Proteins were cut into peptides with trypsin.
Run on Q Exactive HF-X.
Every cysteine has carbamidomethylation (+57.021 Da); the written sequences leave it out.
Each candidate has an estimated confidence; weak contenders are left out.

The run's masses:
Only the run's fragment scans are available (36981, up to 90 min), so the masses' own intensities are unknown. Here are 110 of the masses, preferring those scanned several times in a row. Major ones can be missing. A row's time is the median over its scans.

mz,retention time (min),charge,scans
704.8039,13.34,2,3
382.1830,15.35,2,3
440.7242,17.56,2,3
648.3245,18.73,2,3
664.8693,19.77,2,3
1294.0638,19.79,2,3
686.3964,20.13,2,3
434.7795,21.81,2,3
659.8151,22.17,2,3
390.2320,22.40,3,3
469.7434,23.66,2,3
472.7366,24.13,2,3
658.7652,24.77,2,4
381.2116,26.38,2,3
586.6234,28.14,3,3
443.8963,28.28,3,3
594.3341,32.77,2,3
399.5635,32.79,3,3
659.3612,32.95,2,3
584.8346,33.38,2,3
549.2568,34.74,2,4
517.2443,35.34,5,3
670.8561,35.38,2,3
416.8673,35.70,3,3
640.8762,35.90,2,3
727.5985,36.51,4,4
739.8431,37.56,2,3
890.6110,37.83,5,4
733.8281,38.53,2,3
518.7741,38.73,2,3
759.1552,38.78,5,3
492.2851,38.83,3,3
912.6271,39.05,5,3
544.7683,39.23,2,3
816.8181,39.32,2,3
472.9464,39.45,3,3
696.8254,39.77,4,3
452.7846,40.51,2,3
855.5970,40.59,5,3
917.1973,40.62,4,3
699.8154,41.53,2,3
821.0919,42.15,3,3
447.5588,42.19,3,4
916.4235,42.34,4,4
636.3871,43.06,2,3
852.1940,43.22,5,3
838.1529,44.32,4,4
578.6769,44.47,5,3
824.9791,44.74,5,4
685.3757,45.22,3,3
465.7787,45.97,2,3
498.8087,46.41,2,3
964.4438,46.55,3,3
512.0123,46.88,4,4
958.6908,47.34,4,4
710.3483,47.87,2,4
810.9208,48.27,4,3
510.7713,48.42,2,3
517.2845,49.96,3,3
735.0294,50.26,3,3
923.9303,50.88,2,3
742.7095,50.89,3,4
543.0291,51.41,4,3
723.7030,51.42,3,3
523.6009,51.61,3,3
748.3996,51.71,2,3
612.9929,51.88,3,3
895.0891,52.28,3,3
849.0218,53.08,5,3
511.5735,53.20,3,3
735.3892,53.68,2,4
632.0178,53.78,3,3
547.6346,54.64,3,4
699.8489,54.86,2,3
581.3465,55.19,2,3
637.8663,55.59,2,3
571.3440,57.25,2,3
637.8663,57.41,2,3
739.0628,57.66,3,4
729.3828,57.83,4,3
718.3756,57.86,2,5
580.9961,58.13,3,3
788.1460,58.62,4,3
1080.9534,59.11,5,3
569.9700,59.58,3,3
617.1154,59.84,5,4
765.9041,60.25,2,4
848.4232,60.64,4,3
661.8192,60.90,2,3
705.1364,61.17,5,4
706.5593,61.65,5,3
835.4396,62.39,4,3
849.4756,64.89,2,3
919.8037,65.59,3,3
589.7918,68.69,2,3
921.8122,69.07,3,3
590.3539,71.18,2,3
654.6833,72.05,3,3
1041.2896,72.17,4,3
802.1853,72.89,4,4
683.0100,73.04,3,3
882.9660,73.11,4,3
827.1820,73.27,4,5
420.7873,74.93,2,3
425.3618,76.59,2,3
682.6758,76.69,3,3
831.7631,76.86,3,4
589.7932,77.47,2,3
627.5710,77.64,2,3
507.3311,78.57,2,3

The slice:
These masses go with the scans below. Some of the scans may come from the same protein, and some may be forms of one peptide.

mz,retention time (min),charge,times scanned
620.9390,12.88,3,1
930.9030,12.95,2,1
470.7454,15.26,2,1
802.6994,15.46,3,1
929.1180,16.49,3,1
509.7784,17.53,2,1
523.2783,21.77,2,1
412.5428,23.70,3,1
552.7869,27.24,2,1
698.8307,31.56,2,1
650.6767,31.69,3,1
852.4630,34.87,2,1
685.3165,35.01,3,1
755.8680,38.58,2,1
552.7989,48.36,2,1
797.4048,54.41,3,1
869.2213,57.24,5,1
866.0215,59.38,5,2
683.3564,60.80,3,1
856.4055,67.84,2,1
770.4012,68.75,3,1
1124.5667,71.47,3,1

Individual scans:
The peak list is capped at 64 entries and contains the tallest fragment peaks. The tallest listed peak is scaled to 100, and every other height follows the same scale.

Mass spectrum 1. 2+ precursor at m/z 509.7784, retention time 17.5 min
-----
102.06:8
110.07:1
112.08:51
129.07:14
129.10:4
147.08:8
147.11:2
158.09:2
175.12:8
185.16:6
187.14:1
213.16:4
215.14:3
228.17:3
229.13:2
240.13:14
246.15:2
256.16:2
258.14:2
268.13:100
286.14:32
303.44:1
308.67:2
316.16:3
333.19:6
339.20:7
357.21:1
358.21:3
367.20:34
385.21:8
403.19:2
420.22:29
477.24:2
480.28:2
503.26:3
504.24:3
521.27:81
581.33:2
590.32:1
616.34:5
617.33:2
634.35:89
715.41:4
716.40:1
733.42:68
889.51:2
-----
Fragment matches: b2-H2O = 268.13; y6 = 634.35; y5 = 521.27; y7 = 733.42; b3-H2O = 367.20; b2 = 286.14; y4 = 420.22; a1 = 102.06; y1 = 175.12; b3 = 385.21; y3 = 333.19; internal-VL-CO = 185.16; y6-H2O = 616.34; y7-H2O = 715.41; internal-VL = 213.16; y3-NH3 = 316.16; y5-H2O = 503.26; internal-K(fo)V-CO = 228.17; y7-H2O++ = 358.21; internal-LT = 215.14; y5-NH3 = 504.24; internal-K(fo)V = 256.16; y6-H2O++ = 308.67; y1-NH3 = 158.09; y8 = 889.51; y2 = 246.15; y4-NH3 = 403.19; a2 = 258.14; b5-H2O = 581.33; b4-H2O = 480.28; y2-NH3 = 229.13; y7-NH3 = 716.40; internal-LT-CO = 187.14; a3 = 357.21
Candidates, best first:
1. EK(fo)VLTSSAR - probable

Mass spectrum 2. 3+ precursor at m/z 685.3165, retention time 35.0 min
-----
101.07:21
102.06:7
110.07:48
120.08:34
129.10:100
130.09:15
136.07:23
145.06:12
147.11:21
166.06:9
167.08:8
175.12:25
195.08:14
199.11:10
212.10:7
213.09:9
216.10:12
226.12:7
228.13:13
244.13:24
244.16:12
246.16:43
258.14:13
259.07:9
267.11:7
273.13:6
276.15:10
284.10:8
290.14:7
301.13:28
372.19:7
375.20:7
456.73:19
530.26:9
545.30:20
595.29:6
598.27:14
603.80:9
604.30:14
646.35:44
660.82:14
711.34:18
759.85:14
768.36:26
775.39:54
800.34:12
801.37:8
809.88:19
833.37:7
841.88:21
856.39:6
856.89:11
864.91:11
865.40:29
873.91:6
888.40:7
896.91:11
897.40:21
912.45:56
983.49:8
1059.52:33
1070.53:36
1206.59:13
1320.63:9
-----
Fragment matches: y8 = 912.45; y7 = 775.39; imm. H = 110.07; y6 = 646.35; y2 = 246.16; imm. F = 120.08; y9 = 1059.52; y13++ = 768.36; y1 = 175.12; b3 = 244.13; y15-NH3++ = 897.40; imm. Q = 101.07; y14++ = 841.88; y5 = 545.30; y14-CH4SO++ = 809.88; y8++ = 456.73; y12++ = 711.34; y13-NH3++ = 759.85; y11++ = 660.82; internal-VQ = 228.13; y10 = 1206.59; internal-NT = 216.10; b2 = 145.06; y15-H2O++ = 896.91; y11 = 1320.63; y10++ = 603.80; y9++ = 530.26; imm. E = 102.06; y3 = 375.20; internal-HE = 267.11; b4 = 372.19; y14-NH3++ = 833.37; b3-H2O = 226.12; y10-NH3++ = 595.29
Candidates, best first:
1. SGVQM(ox)NTNFFHETGLEAR - secure

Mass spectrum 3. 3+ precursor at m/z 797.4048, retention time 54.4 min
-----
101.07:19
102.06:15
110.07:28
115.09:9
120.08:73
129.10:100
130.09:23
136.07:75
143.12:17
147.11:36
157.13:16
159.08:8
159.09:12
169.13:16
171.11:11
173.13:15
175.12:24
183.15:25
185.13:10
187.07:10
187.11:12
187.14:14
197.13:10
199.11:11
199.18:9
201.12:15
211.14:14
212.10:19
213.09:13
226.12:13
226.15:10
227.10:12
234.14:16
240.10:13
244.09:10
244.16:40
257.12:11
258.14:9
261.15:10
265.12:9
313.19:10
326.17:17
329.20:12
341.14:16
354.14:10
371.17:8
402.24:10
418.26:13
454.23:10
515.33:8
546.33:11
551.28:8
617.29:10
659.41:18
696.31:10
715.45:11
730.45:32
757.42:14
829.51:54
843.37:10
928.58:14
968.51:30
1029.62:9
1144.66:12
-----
Fragment matches: y1-H2O = 129.10; imm. F = 120.08; y8 = 829.51; y1 = 147.11; y7 = 730.45; y1-NH3 = 130.09; a1 = 101.07; y6 = 659.41; y2 = 234.14; y4-NH3++ = 201.12; y9 = 928.58; b2-NH3 = 240.10; y4 = 418.26; y11 = 1144.66; y5 = 546.33; b2 = 257.12; b7 = 696.31; b8 = 843.37; b3-NH3 = 354.14; internal-ALQ = 313.19; y10 = 1029.62; b3 = 371.17
Candidates, best first:
1. QQNPNGGFSSTQDTVVALQALSK - secure

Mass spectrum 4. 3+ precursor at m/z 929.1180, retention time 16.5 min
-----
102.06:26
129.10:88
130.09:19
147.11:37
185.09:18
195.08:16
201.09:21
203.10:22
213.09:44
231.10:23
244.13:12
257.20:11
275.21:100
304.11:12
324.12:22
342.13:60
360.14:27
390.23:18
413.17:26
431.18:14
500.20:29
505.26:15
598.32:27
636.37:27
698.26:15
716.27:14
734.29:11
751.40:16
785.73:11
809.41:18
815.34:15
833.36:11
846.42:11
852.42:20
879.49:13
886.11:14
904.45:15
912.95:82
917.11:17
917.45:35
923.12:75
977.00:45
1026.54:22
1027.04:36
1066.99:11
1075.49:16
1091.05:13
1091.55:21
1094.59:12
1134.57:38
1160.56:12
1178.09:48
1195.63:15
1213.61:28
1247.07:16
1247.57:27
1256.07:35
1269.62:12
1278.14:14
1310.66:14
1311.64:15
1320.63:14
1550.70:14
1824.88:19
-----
Fragment matches: y2 = 275.21; y1-H2O = 129.10; y16++ = 912.95; p-H2O+++ = 923.12; b3-H2O = 342.13; y21++ = 1178.09; y17++ = 977.00; b2-H2O = 213.09; y20++ = 1134.57; y1 = 147.11; y18++ M+1 = 1027.04; b23++ = 1256.07; b5-H2O = 500.20; y22++ = 1213.61; b23-NH3++ = 1247.57; y10++ = 598.32; b3 = 360.14; y5 = 636.37; a1 = 102.06; b4-H2O = 413.17; b2 = 231.10; y18++ = 1026.54; a2 = 203.10; y19++ M+1 = 1091.55; internal-EA = 201.09; y23+++ = 852.42; y1-NH3 = 130.09; y3 = 390.23; y22+++ = 809.41; b23-H2O++ = 1247.07; y6 = 751.40; b20++ = 1075.49; b8-H2O = 815.34; y10 = 1195.63; y23++ = 1278.14; y24+++ = 886.11; y11 = 1310.66; b4 = 431.18; b7-H2O = 716.27; y19++ = 1091.05; y7 = 879.49; y23-NH3++ = 1269.62; y9 = 1094.59; internal-SSE = 304.11; internal-KD = 244.13; y2-H2O = 257.20; b7 = 734.29; b8 = 833.36
Candidates, best first:
1. ETEASSEVKPTSTQDTSQKDFVDKK - secure

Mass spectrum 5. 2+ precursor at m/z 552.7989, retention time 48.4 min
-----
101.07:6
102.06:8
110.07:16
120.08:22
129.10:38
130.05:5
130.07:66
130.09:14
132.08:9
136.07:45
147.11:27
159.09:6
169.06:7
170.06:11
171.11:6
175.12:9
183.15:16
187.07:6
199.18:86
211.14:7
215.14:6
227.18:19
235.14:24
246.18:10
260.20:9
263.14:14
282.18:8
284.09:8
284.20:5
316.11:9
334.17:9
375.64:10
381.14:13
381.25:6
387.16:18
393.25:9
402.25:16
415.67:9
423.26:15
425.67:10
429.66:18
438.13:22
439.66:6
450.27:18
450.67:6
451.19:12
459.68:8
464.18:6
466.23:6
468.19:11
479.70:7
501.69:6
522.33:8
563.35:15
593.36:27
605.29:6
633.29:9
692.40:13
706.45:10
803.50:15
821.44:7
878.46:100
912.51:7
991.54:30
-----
Fragment matches: imm. Y = 136.07; y1-H2O = 129.10; y1 = 147.11; y5 = 593.36; y7++ = 402.25; y3 = 423.26; y7 = 803.50; y1-NH3 = 130.09; b4-H2O = 381.14; y6 = 706.45; y2 = 260.20; internal-AVY = 334.17; y4 = 522.33; a1 = 102.06; b3-H2O = 284.09; internal-PLA = 282.18; b2-H2O = 169.06; b2 = 187.07; internal-PLAV = 381.25; internal-LAV = 284.20
Candidates, best first:
1. EGDPLAVYLK - secure

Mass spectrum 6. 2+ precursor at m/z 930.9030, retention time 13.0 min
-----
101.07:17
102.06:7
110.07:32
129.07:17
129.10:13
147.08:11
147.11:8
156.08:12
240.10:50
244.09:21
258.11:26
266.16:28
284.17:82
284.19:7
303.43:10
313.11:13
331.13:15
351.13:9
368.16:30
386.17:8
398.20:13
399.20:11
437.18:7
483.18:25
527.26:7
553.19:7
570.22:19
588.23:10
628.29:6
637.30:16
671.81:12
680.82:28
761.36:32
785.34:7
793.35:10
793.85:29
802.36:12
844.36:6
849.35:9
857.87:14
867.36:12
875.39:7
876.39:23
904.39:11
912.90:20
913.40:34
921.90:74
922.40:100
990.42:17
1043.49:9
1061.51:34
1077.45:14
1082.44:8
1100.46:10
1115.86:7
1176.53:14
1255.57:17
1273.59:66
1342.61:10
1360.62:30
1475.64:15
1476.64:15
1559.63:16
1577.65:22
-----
Fragment matches: p-NH3++ = 922.40; y2 = 284.17; p-H2O++ = 921.90; y11 = 1273.59; b2-H2O = 240.10; y9 = 1061.51; imm. H = 110.07; y6 = 761.36; b3-H2O = 368.16; y12 = 1360.62; y14-NH3++ = 793.85; y2-H2O = 266.16; y12++ = 680.82; b2 = 258.11; b4-H2O = 483.18; y7 = 876.39; b14 = 1577.65; internal-QD = 244.09; b5-H2O = 570.22; y11-H2O = 1255.57; imm. Q = 101.07; b14-H2O = 1559.63; y11++ = 637.30; y13 M+1 = 1476.64; y13 = 1475.64; internal-QDS = 331.13; y10 = 1176.53; y1-H2O = 129.10; internal-QDS-H2O = 313.11; internal-PDGK = 398.20; y14++ = 802.36; y12-H2O++ = 671.81; y3 = 399.20; y14-H2O++ = 793.35; b10 = 1100.46; y12-H2O = 1342.61; b5 = 588.23; y9-H2O = 1043.49; y1 = 147.11; b10-H2O = 1082.44; b3 = 386.17; a1 = 102.06; y4 = 527.26; y11-H2O++ = 628.29
Candidates, best first:
1. EQQDSPDGKDSFQDHK - secure

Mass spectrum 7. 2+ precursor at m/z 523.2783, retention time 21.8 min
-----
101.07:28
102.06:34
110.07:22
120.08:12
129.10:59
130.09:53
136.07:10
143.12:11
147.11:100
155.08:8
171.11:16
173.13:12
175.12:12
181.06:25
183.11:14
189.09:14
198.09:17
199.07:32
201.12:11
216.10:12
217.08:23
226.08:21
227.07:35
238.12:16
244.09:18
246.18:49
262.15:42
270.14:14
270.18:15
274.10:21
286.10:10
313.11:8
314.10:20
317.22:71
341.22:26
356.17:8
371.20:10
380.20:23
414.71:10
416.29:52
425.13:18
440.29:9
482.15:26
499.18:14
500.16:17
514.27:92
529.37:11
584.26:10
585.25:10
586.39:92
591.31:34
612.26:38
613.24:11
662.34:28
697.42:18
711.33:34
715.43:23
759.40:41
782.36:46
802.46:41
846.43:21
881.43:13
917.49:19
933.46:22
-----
Fragment matches: y1 = 147.11; y6 = 586.39; p-H2O++ = 514.27; y3 = 317.22; y1-H2O = 129.10; y1-NH3 = 130.09; y4 = 416.29; y2 = 246.18; b8-H2O = 782.36; y8 = 802.46; b6-H2O = 612.26; b2-NH3 = 227.07; imm. E = 102.06; b7-H2O = 711.33; internal-SE-H2O = 199.07; a1 = 101.07; internal-GIVA = 341.22; y7 = 715.43; internal-SE = 217.08; internal-SEG = 274.10; b2-H2O = 226.08; b3-NH3 = 314.10; y9 = 917.49; y7-H2O = 697.42; b2 = 244.09; b5-NH3 = 500.16; internal-GI = 171.11; internal-GIV = 270.18; internal-SE-CO = 189.09; b5-H2O = 499.18; b9-H2O = 881.43; a2 = 216.10; y5 = 529.37; internal-GI-CO = 143.12; b6-NH3 = 613.24; b3-H2O = 313.11
Candidates, best first:
1. QDSEGIVAVK - secure

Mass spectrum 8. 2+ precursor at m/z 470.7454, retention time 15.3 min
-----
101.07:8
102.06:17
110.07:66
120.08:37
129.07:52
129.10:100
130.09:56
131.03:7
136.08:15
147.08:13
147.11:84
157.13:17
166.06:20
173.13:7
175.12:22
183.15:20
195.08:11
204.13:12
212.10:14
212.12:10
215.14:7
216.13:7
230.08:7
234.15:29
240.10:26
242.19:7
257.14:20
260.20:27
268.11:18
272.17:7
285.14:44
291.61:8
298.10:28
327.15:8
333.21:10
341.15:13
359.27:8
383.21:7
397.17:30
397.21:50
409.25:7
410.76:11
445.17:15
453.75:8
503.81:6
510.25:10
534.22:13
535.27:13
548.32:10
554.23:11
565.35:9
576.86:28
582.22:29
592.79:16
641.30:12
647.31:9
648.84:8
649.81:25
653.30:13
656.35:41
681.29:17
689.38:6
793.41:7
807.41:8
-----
Fragment matches: y1-H2O = 129.10; y1 = 147.11; imm. H = 110.07; y1-NH3 = 130.09; y6++ = 397.21; b2 = 285.14; y5 = 656.35; imm. F = 120.08; internal-CHV = 397.17; b4 = 582.22; internal-HC = 298.10; y2 = 260.20; a2 = 257.14; b5 = 681.29; b3 = 445.17; b5++ = 341.15; internal-HCHV = 534.22; a5 = 653.30; a4 = 554.23; internal-CHVL = 510.25; b4++ = 291.61; y3 = 359.27; y2-H2O = 242.19; y6 = 793.41
Candidates, best first:
1. FHCHVLK - secure

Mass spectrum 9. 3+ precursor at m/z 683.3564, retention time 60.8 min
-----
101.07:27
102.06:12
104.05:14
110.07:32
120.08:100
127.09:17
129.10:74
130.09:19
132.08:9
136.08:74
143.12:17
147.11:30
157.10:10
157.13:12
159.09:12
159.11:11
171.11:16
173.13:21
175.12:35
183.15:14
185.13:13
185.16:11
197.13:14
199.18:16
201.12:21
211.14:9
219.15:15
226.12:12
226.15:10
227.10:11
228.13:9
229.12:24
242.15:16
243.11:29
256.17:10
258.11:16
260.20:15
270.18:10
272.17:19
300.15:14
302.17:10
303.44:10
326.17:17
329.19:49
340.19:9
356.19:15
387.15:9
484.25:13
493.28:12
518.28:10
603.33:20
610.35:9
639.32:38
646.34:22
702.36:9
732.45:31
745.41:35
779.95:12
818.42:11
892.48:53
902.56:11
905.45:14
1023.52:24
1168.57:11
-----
Fragment matches: imm. F = 120.08; y1-H2O = 129.10; y7 = 892.48; y6 = 745.41; y1 = 147.11; b2 = 243.11; imm. Q = 101.07; y8 = 1023.52; y5 = 646.34; y1-NH3 = 130.09; b3 = 356.19; y2 = 260.20; imm. M = 104.05; b4 = 484.25; imm. E = 102.06; y4 = 518.28; internal-QEE = 387.15
Candidates, best first:
1. NQLQLSVGNAMFVQEELK - secure

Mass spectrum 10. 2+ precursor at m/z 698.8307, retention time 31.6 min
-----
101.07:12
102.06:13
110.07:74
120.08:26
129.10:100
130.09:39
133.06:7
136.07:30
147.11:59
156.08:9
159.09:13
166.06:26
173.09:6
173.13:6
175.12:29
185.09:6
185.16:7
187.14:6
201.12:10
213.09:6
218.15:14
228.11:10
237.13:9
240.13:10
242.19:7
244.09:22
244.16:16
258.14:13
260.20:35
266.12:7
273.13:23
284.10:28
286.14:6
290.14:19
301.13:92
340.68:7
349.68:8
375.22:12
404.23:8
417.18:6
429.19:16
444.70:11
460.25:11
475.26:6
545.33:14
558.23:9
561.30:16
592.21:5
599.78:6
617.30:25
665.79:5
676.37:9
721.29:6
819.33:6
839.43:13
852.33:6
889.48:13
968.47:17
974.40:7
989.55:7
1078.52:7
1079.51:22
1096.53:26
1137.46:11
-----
Fragment matches: y1-H2O = 129.10; b2 = 301.13; imm. H = 110.07; y1 = 147.11; y1-NH3 = 130.09; y2 = 260.20; imm. Y = 136.07; y9 = 1096.53; y10++ = 617.30; a2 = 273.13; y9-NH3 = 1079.51; y8 = 968.47; b3 = 429.19; y5 = 545.33; y7 = 839.43; imm. E = 102.06; y3 = 375.22; imm. Q = 101.07; b9 = 1137.46; b4 = 558.23; y6 = 676.37; y9-H2O = 1078.52; y2-H2O = 242.19; internal-HQ = 266.12; internal-GLD = 286.14; b6 = 852.33; internal-MGLD = 417.18; b5 = 721.29
Candidates, best first:
1. YHQEYMGLDLK - secure

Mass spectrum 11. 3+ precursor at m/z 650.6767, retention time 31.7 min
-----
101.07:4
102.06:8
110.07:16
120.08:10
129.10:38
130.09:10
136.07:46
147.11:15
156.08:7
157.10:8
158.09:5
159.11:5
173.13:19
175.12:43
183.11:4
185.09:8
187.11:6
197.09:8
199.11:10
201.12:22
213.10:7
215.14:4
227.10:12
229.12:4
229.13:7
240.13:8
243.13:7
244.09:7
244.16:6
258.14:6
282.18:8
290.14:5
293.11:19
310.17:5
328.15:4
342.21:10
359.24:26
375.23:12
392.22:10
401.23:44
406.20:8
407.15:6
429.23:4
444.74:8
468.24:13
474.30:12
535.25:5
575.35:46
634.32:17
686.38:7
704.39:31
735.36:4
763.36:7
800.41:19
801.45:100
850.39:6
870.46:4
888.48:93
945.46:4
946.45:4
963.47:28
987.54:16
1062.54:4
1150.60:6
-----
Fragment matches: y7 = 801.45; y8 = 888.48; y5 = 575.35; imm. Y = 136.07; y7++ = 401.23; y1 = 175.12; y6 = 704.39; b8 = 963.47; b2 = 201.12; b7 = 800.41; a2 = 173.13; y9 = 987.54; y4 = 474.30; internal-PE = 227.10; y3 = 375.23; internal-PE-CO = 199.11; y7-H2O++ = 392.22; internal-SP = 185.09; internal-SP-CO = 157.10; imm. E = 102.06; y8++ = 444.74; internal-EK-H2O = 240.13; b3-H2O = 282.18; y6-H2O = 686.38; internal-DQ = 244.09; internal-EK = 258.14; internal-SV = 187.11; y10 = 1150.60; internal-DQY = 407.15; internal-SV-CO = 159.11; internal-KDQY = 535.25; y1-NH3 = 158.09; b8-NH3 = 946.45; internal-VE = 229.12; b9 = 1062.54; imm. Q = 101.07; b2-H2O = 183.11; b4 = 429.23; y8-H2O = 870.46; b8-H2O = 945.46; internal-PET = 328.15
Candidates, best first:
1. LSVEKDQYVSPETVTVR - secure

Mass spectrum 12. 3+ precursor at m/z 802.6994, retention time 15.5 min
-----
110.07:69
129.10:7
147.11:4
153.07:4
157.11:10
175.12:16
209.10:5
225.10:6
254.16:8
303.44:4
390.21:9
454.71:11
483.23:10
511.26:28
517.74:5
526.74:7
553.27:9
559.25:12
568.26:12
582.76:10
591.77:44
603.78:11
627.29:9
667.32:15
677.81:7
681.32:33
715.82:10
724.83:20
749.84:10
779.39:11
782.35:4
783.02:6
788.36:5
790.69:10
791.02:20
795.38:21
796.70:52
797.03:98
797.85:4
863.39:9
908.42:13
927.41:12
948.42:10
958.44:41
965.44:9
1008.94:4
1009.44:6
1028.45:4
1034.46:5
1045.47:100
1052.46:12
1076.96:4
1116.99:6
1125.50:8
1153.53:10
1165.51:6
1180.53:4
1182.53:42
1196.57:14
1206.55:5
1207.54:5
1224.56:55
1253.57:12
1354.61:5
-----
Fragment matches: y8 = 1045.47; p-NH3+++ = 797.03; imm. H = 110.07; b13 = 1224.56; p-H2O+++ = 796.70; y9++ = 591.77; y9 = 1182.53; y7 = 958.44; b14++ = 681.32; b5 = 511.26; y6 = 795.38; b15++ = 724.83; y1 = 175.12; a13 = 1196.57; b9 = 908.42; b18++ = 927.41; b12-H2O++ = 568.26; b11 = 1052.46; y10 = 1253.57; b9++ = 454.71; b13-H2O++ = 603.78; b8 = 779.39; y17++ = 948.42; y9-H2O++ = 582.76; b12 = 1153.53; b10++ = 483.23; y13++ = 749.84; y1-H2O = 157.11; b15-H2O++ = 715.82; b17++ = 863.39; y3 = 390.21; b10 = 965.44; y4 = 553.27; y10++ = 627.29; b2 = 254.16; y21++ = 1125.50; y11++ = 677.81; b11++ = 526.74; y21-NH3++ = 1116.99; internal-HS = 225.10; b19++ M+1 = 1009.44; y9-NH3 = 1165.51; b13-NH3 = 1207.54; b11-H2O = 1034.46; b13-H2O = 1206.55; b11-H2O++ = 517.74; internal-AH = 209.10; y11 = 1354.61; b19++ = 1008.94; y8-NH3 = 1028.45; b16-NH3++ = 797.85; y20++ = 1076.96
Candidates, best first:
1. RPGAEPGNEGSTAHSYNQYSQR - secure

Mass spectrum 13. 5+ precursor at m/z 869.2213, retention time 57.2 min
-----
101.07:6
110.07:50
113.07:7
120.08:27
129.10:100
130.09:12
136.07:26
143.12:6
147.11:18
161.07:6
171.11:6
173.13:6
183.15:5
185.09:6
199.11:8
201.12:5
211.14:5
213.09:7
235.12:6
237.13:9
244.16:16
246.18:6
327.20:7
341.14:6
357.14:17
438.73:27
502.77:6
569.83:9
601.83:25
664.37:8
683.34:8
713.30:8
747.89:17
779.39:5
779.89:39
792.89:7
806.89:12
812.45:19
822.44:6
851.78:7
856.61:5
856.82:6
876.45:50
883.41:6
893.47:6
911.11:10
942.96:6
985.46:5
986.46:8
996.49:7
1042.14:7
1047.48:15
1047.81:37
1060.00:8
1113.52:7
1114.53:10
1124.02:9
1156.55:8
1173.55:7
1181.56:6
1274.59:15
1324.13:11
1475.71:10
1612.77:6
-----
Fragment matches: y1-H2O = 129.10; imm. H = 110.07; y8 = 876.45; y15++ = 779.89; b29+++ M+1 = 1047.81; imm. F = 120.08; y8++ = 438.73; y11++ = 601.83; y8-CH4SO = 812.45; y1 = 147.11; internal-PGSD = 357.14; y15-CH4SO++ = 747.89; b29+++ = 1047.48; b23++ = 1274.59; b15++ = 806.89; y1-NH3 = 130.09; b24++ = 1324.13; b14 = 1475.71; y11-CH4SO++ = 569.83; b20++ = 1124.02; internal-VH = 237.13; y6 = 664.37; b18++ = 986.46; internal-PT = 199.11; b19++ = 1060.00; b7 = 713.30; internal-PTK = 327.20; b31+++ = 1113.52; b21++ = 1173.55; internal-DP = 213.09; b10 = 996.49; a2 = 161.07; b12 = 1181.56; y2 = 246.18; y9++ = 502.77; internal-GL = 171.11; internal-GL-CO = 143.12; b9 = 883.41; imm. Q = 101.07; internal-DP-CO = 185.09; y3++ = 173.13; internal-HP = 235.12; b15 = 1612.77; y7 = 779.39
Candidates, best first:
1. GMSAQTHGLLGQFFHPFDFQVSDVHPGSDPTKPDATM(ox)VVK - secure

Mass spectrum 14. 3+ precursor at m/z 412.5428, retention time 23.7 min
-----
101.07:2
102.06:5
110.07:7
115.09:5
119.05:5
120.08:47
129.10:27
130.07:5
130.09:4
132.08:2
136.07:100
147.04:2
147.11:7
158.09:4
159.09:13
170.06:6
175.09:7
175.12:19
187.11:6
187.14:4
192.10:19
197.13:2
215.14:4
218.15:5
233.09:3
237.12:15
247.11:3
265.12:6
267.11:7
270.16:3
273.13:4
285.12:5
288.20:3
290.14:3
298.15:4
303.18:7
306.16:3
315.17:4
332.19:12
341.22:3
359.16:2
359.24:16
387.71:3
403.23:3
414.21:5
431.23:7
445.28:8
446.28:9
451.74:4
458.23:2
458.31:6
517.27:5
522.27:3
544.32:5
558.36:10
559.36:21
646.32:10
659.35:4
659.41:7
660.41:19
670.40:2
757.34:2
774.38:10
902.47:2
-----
Fragment matches: imm. F = 120.08; y1 = 175.12; imm. W = 159.09; y6 = 774.38; y2 = 303.18; y3 = 431.23; y4 = 544.32; y3-NH3 = 414.21; y1-NH3 = 158.09; y5 = 659.35; y7++ = 451.74; a2 = 306.16; internal-KDD = 359.16; y7 = 902.47; imm. Q = 101.07; y6-NH3 = 757.34
Candidates, best first:
1. FWKDDLQQR - secure

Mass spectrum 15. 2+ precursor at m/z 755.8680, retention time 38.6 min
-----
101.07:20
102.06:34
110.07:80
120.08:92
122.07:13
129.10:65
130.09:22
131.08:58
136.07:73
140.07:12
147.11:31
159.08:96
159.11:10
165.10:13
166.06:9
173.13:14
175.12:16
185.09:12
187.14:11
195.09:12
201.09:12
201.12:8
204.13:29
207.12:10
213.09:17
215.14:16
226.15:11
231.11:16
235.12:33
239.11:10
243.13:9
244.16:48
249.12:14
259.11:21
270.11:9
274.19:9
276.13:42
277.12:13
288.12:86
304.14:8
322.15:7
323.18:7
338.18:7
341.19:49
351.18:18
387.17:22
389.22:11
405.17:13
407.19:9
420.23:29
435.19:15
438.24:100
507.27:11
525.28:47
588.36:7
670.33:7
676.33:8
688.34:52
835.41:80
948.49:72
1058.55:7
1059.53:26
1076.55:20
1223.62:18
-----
Fragment matches: y4 = 438.24; b2 = 159.08; imm. F = 120.08; b3 = 288.12; imm. H = 110.07; y7 = 835.41; imm. Y = 136.07; y8 = 948.49; y1-H2O = 129.10; a2 = 131.08; y6 = 688.34; y3 = 341.19; y5 = 525.28; internal-FQ = 276.13; imm. E = 102.06; internal-PH = 235.12; y1 = 147.11; y4-H2O = 420.23; y2 = 204.13; y9-NH3 = 1059.53; y1-NH3 = 130.09; internal-EFQ-H2O = 387.17; internal-EF-H2O = 259.11; imm. Q = 101.07; y9 = 1076.55; y10 = 1223.62; b4 = 435.19; internal-EF-CO = 249.12; internal-EF = 277.12; internal-EFQ = 405.17; internal-SP = 185.09; internal-HG = 195.09; internal-AE = 201.09; internal-FQL = 389.22; y5-H2O = 507.27; internal-PH-CO = 207.12; a4 = 407.19; b3-H2O = 270.11; internal-SPH-H2O = 304.14; b6 = 676.33; y3-H2O = 323.18; y9-H2O = 1058.55; y6-H2O = 670.33; internal-SPH = 322.15
Candidates, best first:
1. SAEFQLFYSPHGK - secure

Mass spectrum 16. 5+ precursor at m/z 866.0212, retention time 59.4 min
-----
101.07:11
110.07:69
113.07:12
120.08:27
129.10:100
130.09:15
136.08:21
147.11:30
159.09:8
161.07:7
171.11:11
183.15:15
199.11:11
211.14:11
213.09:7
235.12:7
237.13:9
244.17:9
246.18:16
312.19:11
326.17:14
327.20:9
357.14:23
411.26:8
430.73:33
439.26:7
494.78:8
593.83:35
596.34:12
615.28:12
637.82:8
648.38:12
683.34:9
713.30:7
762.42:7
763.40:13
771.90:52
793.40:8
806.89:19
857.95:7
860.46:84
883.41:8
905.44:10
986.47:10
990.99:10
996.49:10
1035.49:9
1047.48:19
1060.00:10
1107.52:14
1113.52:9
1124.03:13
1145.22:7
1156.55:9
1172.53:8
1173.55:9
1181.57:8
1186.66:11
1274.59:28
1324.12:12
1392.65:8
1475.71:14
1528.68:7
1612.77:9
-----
Compared with scan 13, this peptide measures about 16.00 Da lighter. Shared peaks include scan 13's b20++, b21++, b23++, b24++, b29+++, b31+++, y1 and y2. Moved by the same mass, divided by the ion's charge: scan 13's y6 to 648.38, y7 to 763.40, y8 to 860.46, y8++ to 430.73, y9++ to 494.78.
Fragment matches: y1-H2O = 129.10; y8 = 860.46; imm. H = 110.07; y15++ = 771.90; y11++ = 593.83; y8++ = 430.73; y1 = 147.11; b23++ = 1274.59; imm. F = 120.08; internal-PGSD = 357.14; b29+++ = 1047.48; b15++ = 806.89; y2 = 246.18; y1-NH3 = 130.09; b14 = 1475.71; b20++ = 1124.03; y7 = 763.40; internal-PDATMV = 615.28; b24++ = 1324.12; y6 = 648.38; imm. Q = 101.07; y11 = 1186.66; internal-GL = 171.11; internal-PT = 199.11; y19++ = 990.99; y25+++ = 905.44; b19++ = 1060.00; b18++ = 986.47; b10 = 996.49; internal-VH = 237.13; b31+++ = 1113.52; internal-PTK = 327.20; b21++ = 1173.55; b15 = 1612.77; y9++ = 494.78; b9 = 883.41; b12 = 1181.57; b25++ = 1392.65; a2 = 161.07; internal-DP = 213.09; internal-HP = 235.12; b7 = 713.30
Candidates, best first:
1. GMSAQTHGLLGQFFHPFDFQVSDVHPGSDPTKPDATMVVK - secure

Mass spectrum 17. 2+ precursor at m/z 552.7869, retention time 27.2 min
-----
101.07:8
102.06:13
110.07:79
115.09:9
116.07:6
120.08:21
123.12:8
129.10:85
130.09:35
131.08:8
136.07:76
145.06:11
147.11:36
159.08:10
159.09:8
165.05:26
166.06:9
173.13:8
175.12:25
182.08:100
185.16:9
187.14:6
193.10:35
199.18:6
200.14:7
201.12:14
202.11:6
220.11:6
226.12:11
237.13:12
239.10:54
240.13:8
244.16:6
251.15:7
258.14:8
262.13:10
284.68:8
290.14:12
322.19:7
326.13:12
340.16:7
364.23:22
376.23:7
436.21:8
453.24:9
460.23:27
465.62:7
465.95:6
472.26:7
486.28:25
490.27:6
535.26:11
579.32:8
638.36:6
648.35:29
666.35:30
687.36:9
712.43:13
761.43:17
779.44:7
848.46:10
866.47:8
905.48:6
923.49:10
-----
Fragment matches: y1 = 182.08; imm. H = 110.07; imm. Y = 136.07; y2 = 239.10; b7 = 666.35; b7-H2O = 648.35; b3 = 364.23; b8-H2O = 761.43; internal-SI = 201.12; y3 = 326.13; internal-GS = 145.06; b9-H2O = 848.46; b10 = 923.49; internal-GT = 159.08; b10-H2O++ = 453.24; b6 = 579.32; internal-GSI-H2O = 240.13; internal-GT-CO = 131.08; b9 = 866.47; internal-SI-CO = 173.13; internal-GSI = 258.14; b8 = 779.44; internal-LH = 251.15; b10-H2O = 905.48; a7 = 638.36; a2 = 199.18
Candidates, best first:
1. ILHGTGSISGY - secure

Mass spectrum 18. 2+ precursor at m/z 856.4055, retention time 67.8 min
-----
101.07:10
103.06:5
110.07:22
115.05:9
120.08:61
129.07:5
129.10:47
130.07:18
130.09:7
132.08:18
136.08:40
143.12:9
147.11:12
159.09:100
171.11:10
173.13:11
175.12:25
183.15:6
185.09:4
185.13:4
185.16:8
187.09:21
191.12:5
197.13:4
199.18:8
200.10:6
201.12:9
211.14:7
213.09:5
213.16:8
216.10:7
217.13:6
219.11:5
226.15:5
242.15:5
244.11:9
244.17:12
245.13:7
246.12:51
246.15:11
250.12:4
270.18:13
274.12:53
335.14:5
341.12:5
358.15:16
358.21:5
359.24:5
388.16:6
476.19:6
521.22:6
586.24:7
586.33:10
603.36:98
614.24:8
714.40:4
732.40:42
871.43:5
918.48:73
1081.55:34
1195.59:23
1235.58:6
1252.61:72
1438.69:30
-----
Fragment matches: imm. W = 159.09; y5 = 603.36; y7 = 918.48; y10 = 1252.61; imm. F = 120.08; b2 = 274.12; a2 = 246.12; y6 = 732.40; imm. Y = 136.08; y8 = 1081.55; y11 = 1438.69; y1 = 175.12; y9 = 1195.59; internal-WGN = 358.15; y2 = 246.15; y5-NH3 = 586.33; internal-WG = 244.11; b5-NH3 = 614.24; internal-PF = 245.13; internal-WGNY = 521.22; internal-PF-CO = 217.13; y10-NH3 = 1235.58; internal-PFL = 358.21; y3 = 359.24; internal-GNY = 335.14; internal-LA = 185.13; y6-H2O = 714.40
Candidates, best first:
1. SWWGNYWEPFLAR - secure

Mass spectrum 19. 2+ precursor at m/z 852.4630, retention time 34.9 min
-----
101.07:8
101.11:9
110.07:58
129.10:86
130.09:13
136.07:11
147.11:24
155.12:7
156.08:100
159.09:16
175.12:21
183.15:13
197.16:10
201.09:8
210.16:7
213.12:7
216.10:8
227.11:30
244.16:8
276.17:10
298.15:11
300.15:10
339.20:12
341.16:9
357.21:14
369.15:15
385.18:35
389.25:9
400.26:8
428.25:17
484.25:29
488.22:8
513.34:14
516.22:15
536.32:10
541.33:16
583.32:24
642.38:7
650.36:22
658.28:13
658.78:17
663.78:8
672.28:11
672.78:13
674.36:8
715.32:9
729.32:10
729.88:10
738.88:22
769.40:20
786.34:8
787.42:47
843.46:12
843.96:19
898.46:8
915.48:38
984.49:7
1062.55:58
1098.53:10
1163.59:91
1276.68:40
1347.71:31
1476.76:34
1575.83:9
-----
Fragment matches: y9 = 1163.59; imm. H = 110.07; y8 = 1062.55; y6 = 787.42; y10 = 1276.68; y7 = 915.48; y12 = 1476.76; y11 = 1347.71; y12++ = 738.88; y5 = 650.36; y1 = 175.12; p-NH3++ = 843.96; b4 = 428.25; b5 = 541.33; a5 = 513.34; b3 = 357.21; p-H2O++ = 843.46; b3-H2O = 339.20; y2 = 276.17; y12-H2O++ = 729.88; y4 = 536.32; internal-VEA = 300.15; y3 = 389.25; y13 = 1575.83; a1 = 101.11; a4 = 400.26; imm. Q = 101.07; y7-NH3 = 898.46; y11++ = 674.36; internal-EA = 201.09; b6 = 642.38; b2-H2O = 210.16
Candidates, best first:
1. KVEALTFQHNFLTR - secure

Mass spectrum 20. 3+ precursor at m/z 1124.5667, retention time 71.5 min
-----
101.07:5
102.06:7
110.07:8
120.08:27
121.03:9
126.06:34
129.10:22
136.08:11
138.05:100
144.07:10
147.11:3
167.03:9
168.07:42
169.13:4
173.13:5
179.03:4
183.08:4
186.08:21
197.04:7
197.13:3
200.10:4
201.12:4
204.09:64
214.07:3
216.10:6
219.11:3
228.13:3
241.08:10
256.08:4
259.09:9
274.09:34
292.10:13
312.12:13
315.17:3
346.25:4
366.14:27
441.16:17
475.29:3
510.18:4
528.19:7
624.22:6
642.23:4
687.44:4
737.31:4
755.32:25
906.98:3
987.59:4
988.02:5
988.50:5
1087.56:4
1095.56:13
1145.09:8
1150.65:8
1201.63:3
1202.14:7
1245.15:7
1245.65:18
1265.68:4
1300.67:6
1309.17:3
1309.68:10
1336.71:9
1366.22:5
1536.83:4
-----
Fragment matches: imm. F = 120.08; b7 = 755.32; y1-H2O = 129.10; y22++ M+1 = 1245.65; b4 = 441.16; b3 = 312.12; y19++ = 1095.56; imm. Y = 136.08; y12 = 1336.71; y20++ = 1145.09; y10 = 1150.65; imm. E = 102.06; y21++ M+1 = 1202.14; b5 = 528.19; y22++ = 1245.15; y23-NH3++ = 1300.67; b6-H2O = 624.22; imm. Q = 101.07; y17++ = 988.02; y14 = 1536.83; b6 = 642.23; y9 = 987.59; y11 = 1265.68; y6 = 687.44; y2-NH3 = 201.12; b2 = 183.08; b5-H2O = 510.18; b7-H2O = 737.31; y3 = 346.25; y29+++ = 1087.56; y4 = 475.29; y21++ = 1201.63; internal-SNL = 315.17; y23++ = 1309.17; y1 = 147.11
Candidates, best first:
1. (pyro)-QAEESNLQSLVSQYFQTVADYGKDLVEKAK - secure

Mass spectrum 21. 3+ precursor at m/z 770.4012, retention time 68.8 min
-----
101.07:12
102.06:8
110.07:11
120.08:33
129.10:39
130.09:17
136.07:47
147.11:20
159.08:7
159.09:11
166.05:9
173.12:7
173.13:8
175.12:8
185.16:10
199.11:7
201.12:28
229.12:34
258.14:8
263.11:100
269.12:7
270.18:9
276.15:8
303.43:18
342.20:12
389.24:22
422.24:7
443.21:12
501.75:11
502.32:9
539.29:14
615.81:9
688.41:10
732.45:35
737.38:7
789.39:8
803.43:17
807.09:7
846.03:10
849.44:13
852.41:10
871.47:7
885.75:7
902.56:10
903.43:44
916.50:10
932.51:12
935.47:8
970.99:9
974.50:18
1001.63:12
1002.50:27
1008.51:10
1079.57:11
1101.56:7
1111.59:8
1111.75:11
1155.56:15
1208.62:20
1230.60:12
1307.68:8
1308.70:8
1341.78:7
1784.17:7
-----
Fragment matches: imm. Y = 136.07; b8 = 903.43; y1-H2O = 129.10; internal-VE = 229.12; internal-VE-CO = 201.12; b9 = 1002.50; y3 = 389.24; y9 = 1208.62; y1 = 147.11; a9 = 974.50; y1-NH3 = 130.09; y6 = 803.43; b5 = 539.29; b8-H2O++ = 443.21; b11 = 1230.60; y8 = 1079.57; b9++ = 501.75; imm. W = 159.09; y7 = 916.50; b17-H2O++ = 1008.51; y5 = 688.41; b11++ = 615.81; y4 = 502.32; y2 = 276.15; a1 = 102.06; y10 = 1307.68; y15++ = 935.47; y2-H2O = 258.14; b7 = 789.39; b2-NH3 = 269.12; b10 = 1101.56
Candidates, best first:
1. ERPGVYSNVVEYLDWILEK - secure

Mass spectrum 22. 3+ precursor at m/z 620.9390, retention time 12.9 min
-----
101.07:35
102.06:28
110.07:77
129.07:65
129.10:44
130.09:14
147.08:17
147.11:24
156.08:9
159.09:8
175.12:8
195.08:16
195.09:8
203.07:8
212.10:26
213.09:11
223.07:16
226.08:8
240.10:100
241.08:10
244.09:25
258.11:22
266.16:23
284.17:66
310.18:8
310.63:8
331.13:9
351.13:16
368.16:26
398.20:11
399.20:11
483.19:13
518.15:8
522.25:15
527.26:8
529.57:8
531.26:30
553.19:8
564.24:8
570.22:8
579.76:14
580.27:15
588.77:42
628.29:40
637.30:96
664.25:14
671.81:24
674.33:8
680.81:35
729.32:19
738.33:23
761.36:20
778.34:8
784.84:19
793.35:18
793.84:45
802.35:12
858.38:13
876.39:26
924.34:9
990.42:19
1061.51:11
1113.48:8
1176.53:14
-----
Same neutral mass as scan 6, in a different charge state and at about the same time. The peaks in common include scan 6's y4, y6, y7, y9, y10, y11++, y12++ and y14++.
Fragment matches: b2-H2O = 240.10; y11++ = 637.30; imm. H = 110.07; y2 = 284.17; y14-NH3++ = 793.84; y1-H2O = 129.10; y10++ = 588.77; y11-H2O++ = 628.29; imm. Q = 101.07; y12++ = 680.81; y9++ = 531.26; a1 = 102.06; y7 = 876.39; b3-H2O = 368.16; internal-QD = 244.09; y12-H2O++ = 671.81; y1 = 147.11; y13++ = 738.33; y2-H2O = 266.16; b2 = 258.11; y6 = 761.36; y13-H2O++ = 729.32; y14-H2O++ = 793.35; y10-H2O++ M+1 = 580.27; y9-H2O++ = 522.25; y10-H2O++ = 579.76; y10 = 1176.53; y1-NH3 = 130.09; y7-H2O = 858.38; y14++ = 802.35; y9 = 1061.51; y3 = 399.20; internal-PDGK = 398.20; internal-PD = 213.09; b2-NH3 = 241.08; internal-QDS = 331.13; b5-H2O = 570.22; y4 = 527.26; internal-DS = 203.07; y5 = 674.33
Candidates, best first:
1. EQQDSPDGKDSFQDHK - secure

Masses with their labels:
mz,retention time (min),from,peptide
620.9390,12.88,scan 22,EQQDSPDGKDSFQDHK
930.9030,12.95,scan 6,EQQDSPDGKDSFQDHK
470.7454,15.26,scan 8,FHCHVLK
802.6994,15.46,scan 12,RPGAEPGNEGSTAHSYNQYSQR
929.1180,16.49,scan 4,ETEASSEVKPTSTQDTSQKDFVDKK
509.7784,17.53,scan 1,EK(fo)VLTSSAR
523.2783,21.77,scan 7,QDSEGIVAVK
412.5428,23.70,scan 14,FWKDDLQQR
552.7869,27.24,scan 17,ILHGTGSISGY
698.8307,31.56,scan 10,YHQEYMGLDLK
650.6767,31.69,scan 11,LSVEKDQYVSPETVTVR
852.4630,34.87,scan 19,KVEALTFQHNFLTR
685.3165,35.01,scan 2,SGVQM(ox)NTNFFHETGLEAR
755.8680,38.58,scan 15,SAEFQLFYSPHGK
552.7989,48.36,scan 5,EGDPLAVYLK
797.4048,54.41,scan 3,QQNPNGGFSSTQDTVVALQALSK
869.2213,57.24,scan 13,GMSAQTHGLLGQFFHPFDFQVSDVHPGSDPTKPDATM(ox)VVK
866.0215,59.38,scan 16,GMSAQTHGLLGQFFHPFDFQVSDVHPGSDPTKPDATMVVK
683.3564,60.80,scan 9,NQLQLSVGNAMFVQEELK
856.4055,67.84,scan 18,SWWGNYWEPFLAR
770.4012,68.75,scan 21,ERPGVYSNVVEYLDWILEK
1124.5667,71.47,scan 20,(pyro)-QAEESNLQSLVSQYFQTVADYGKDLVEKAK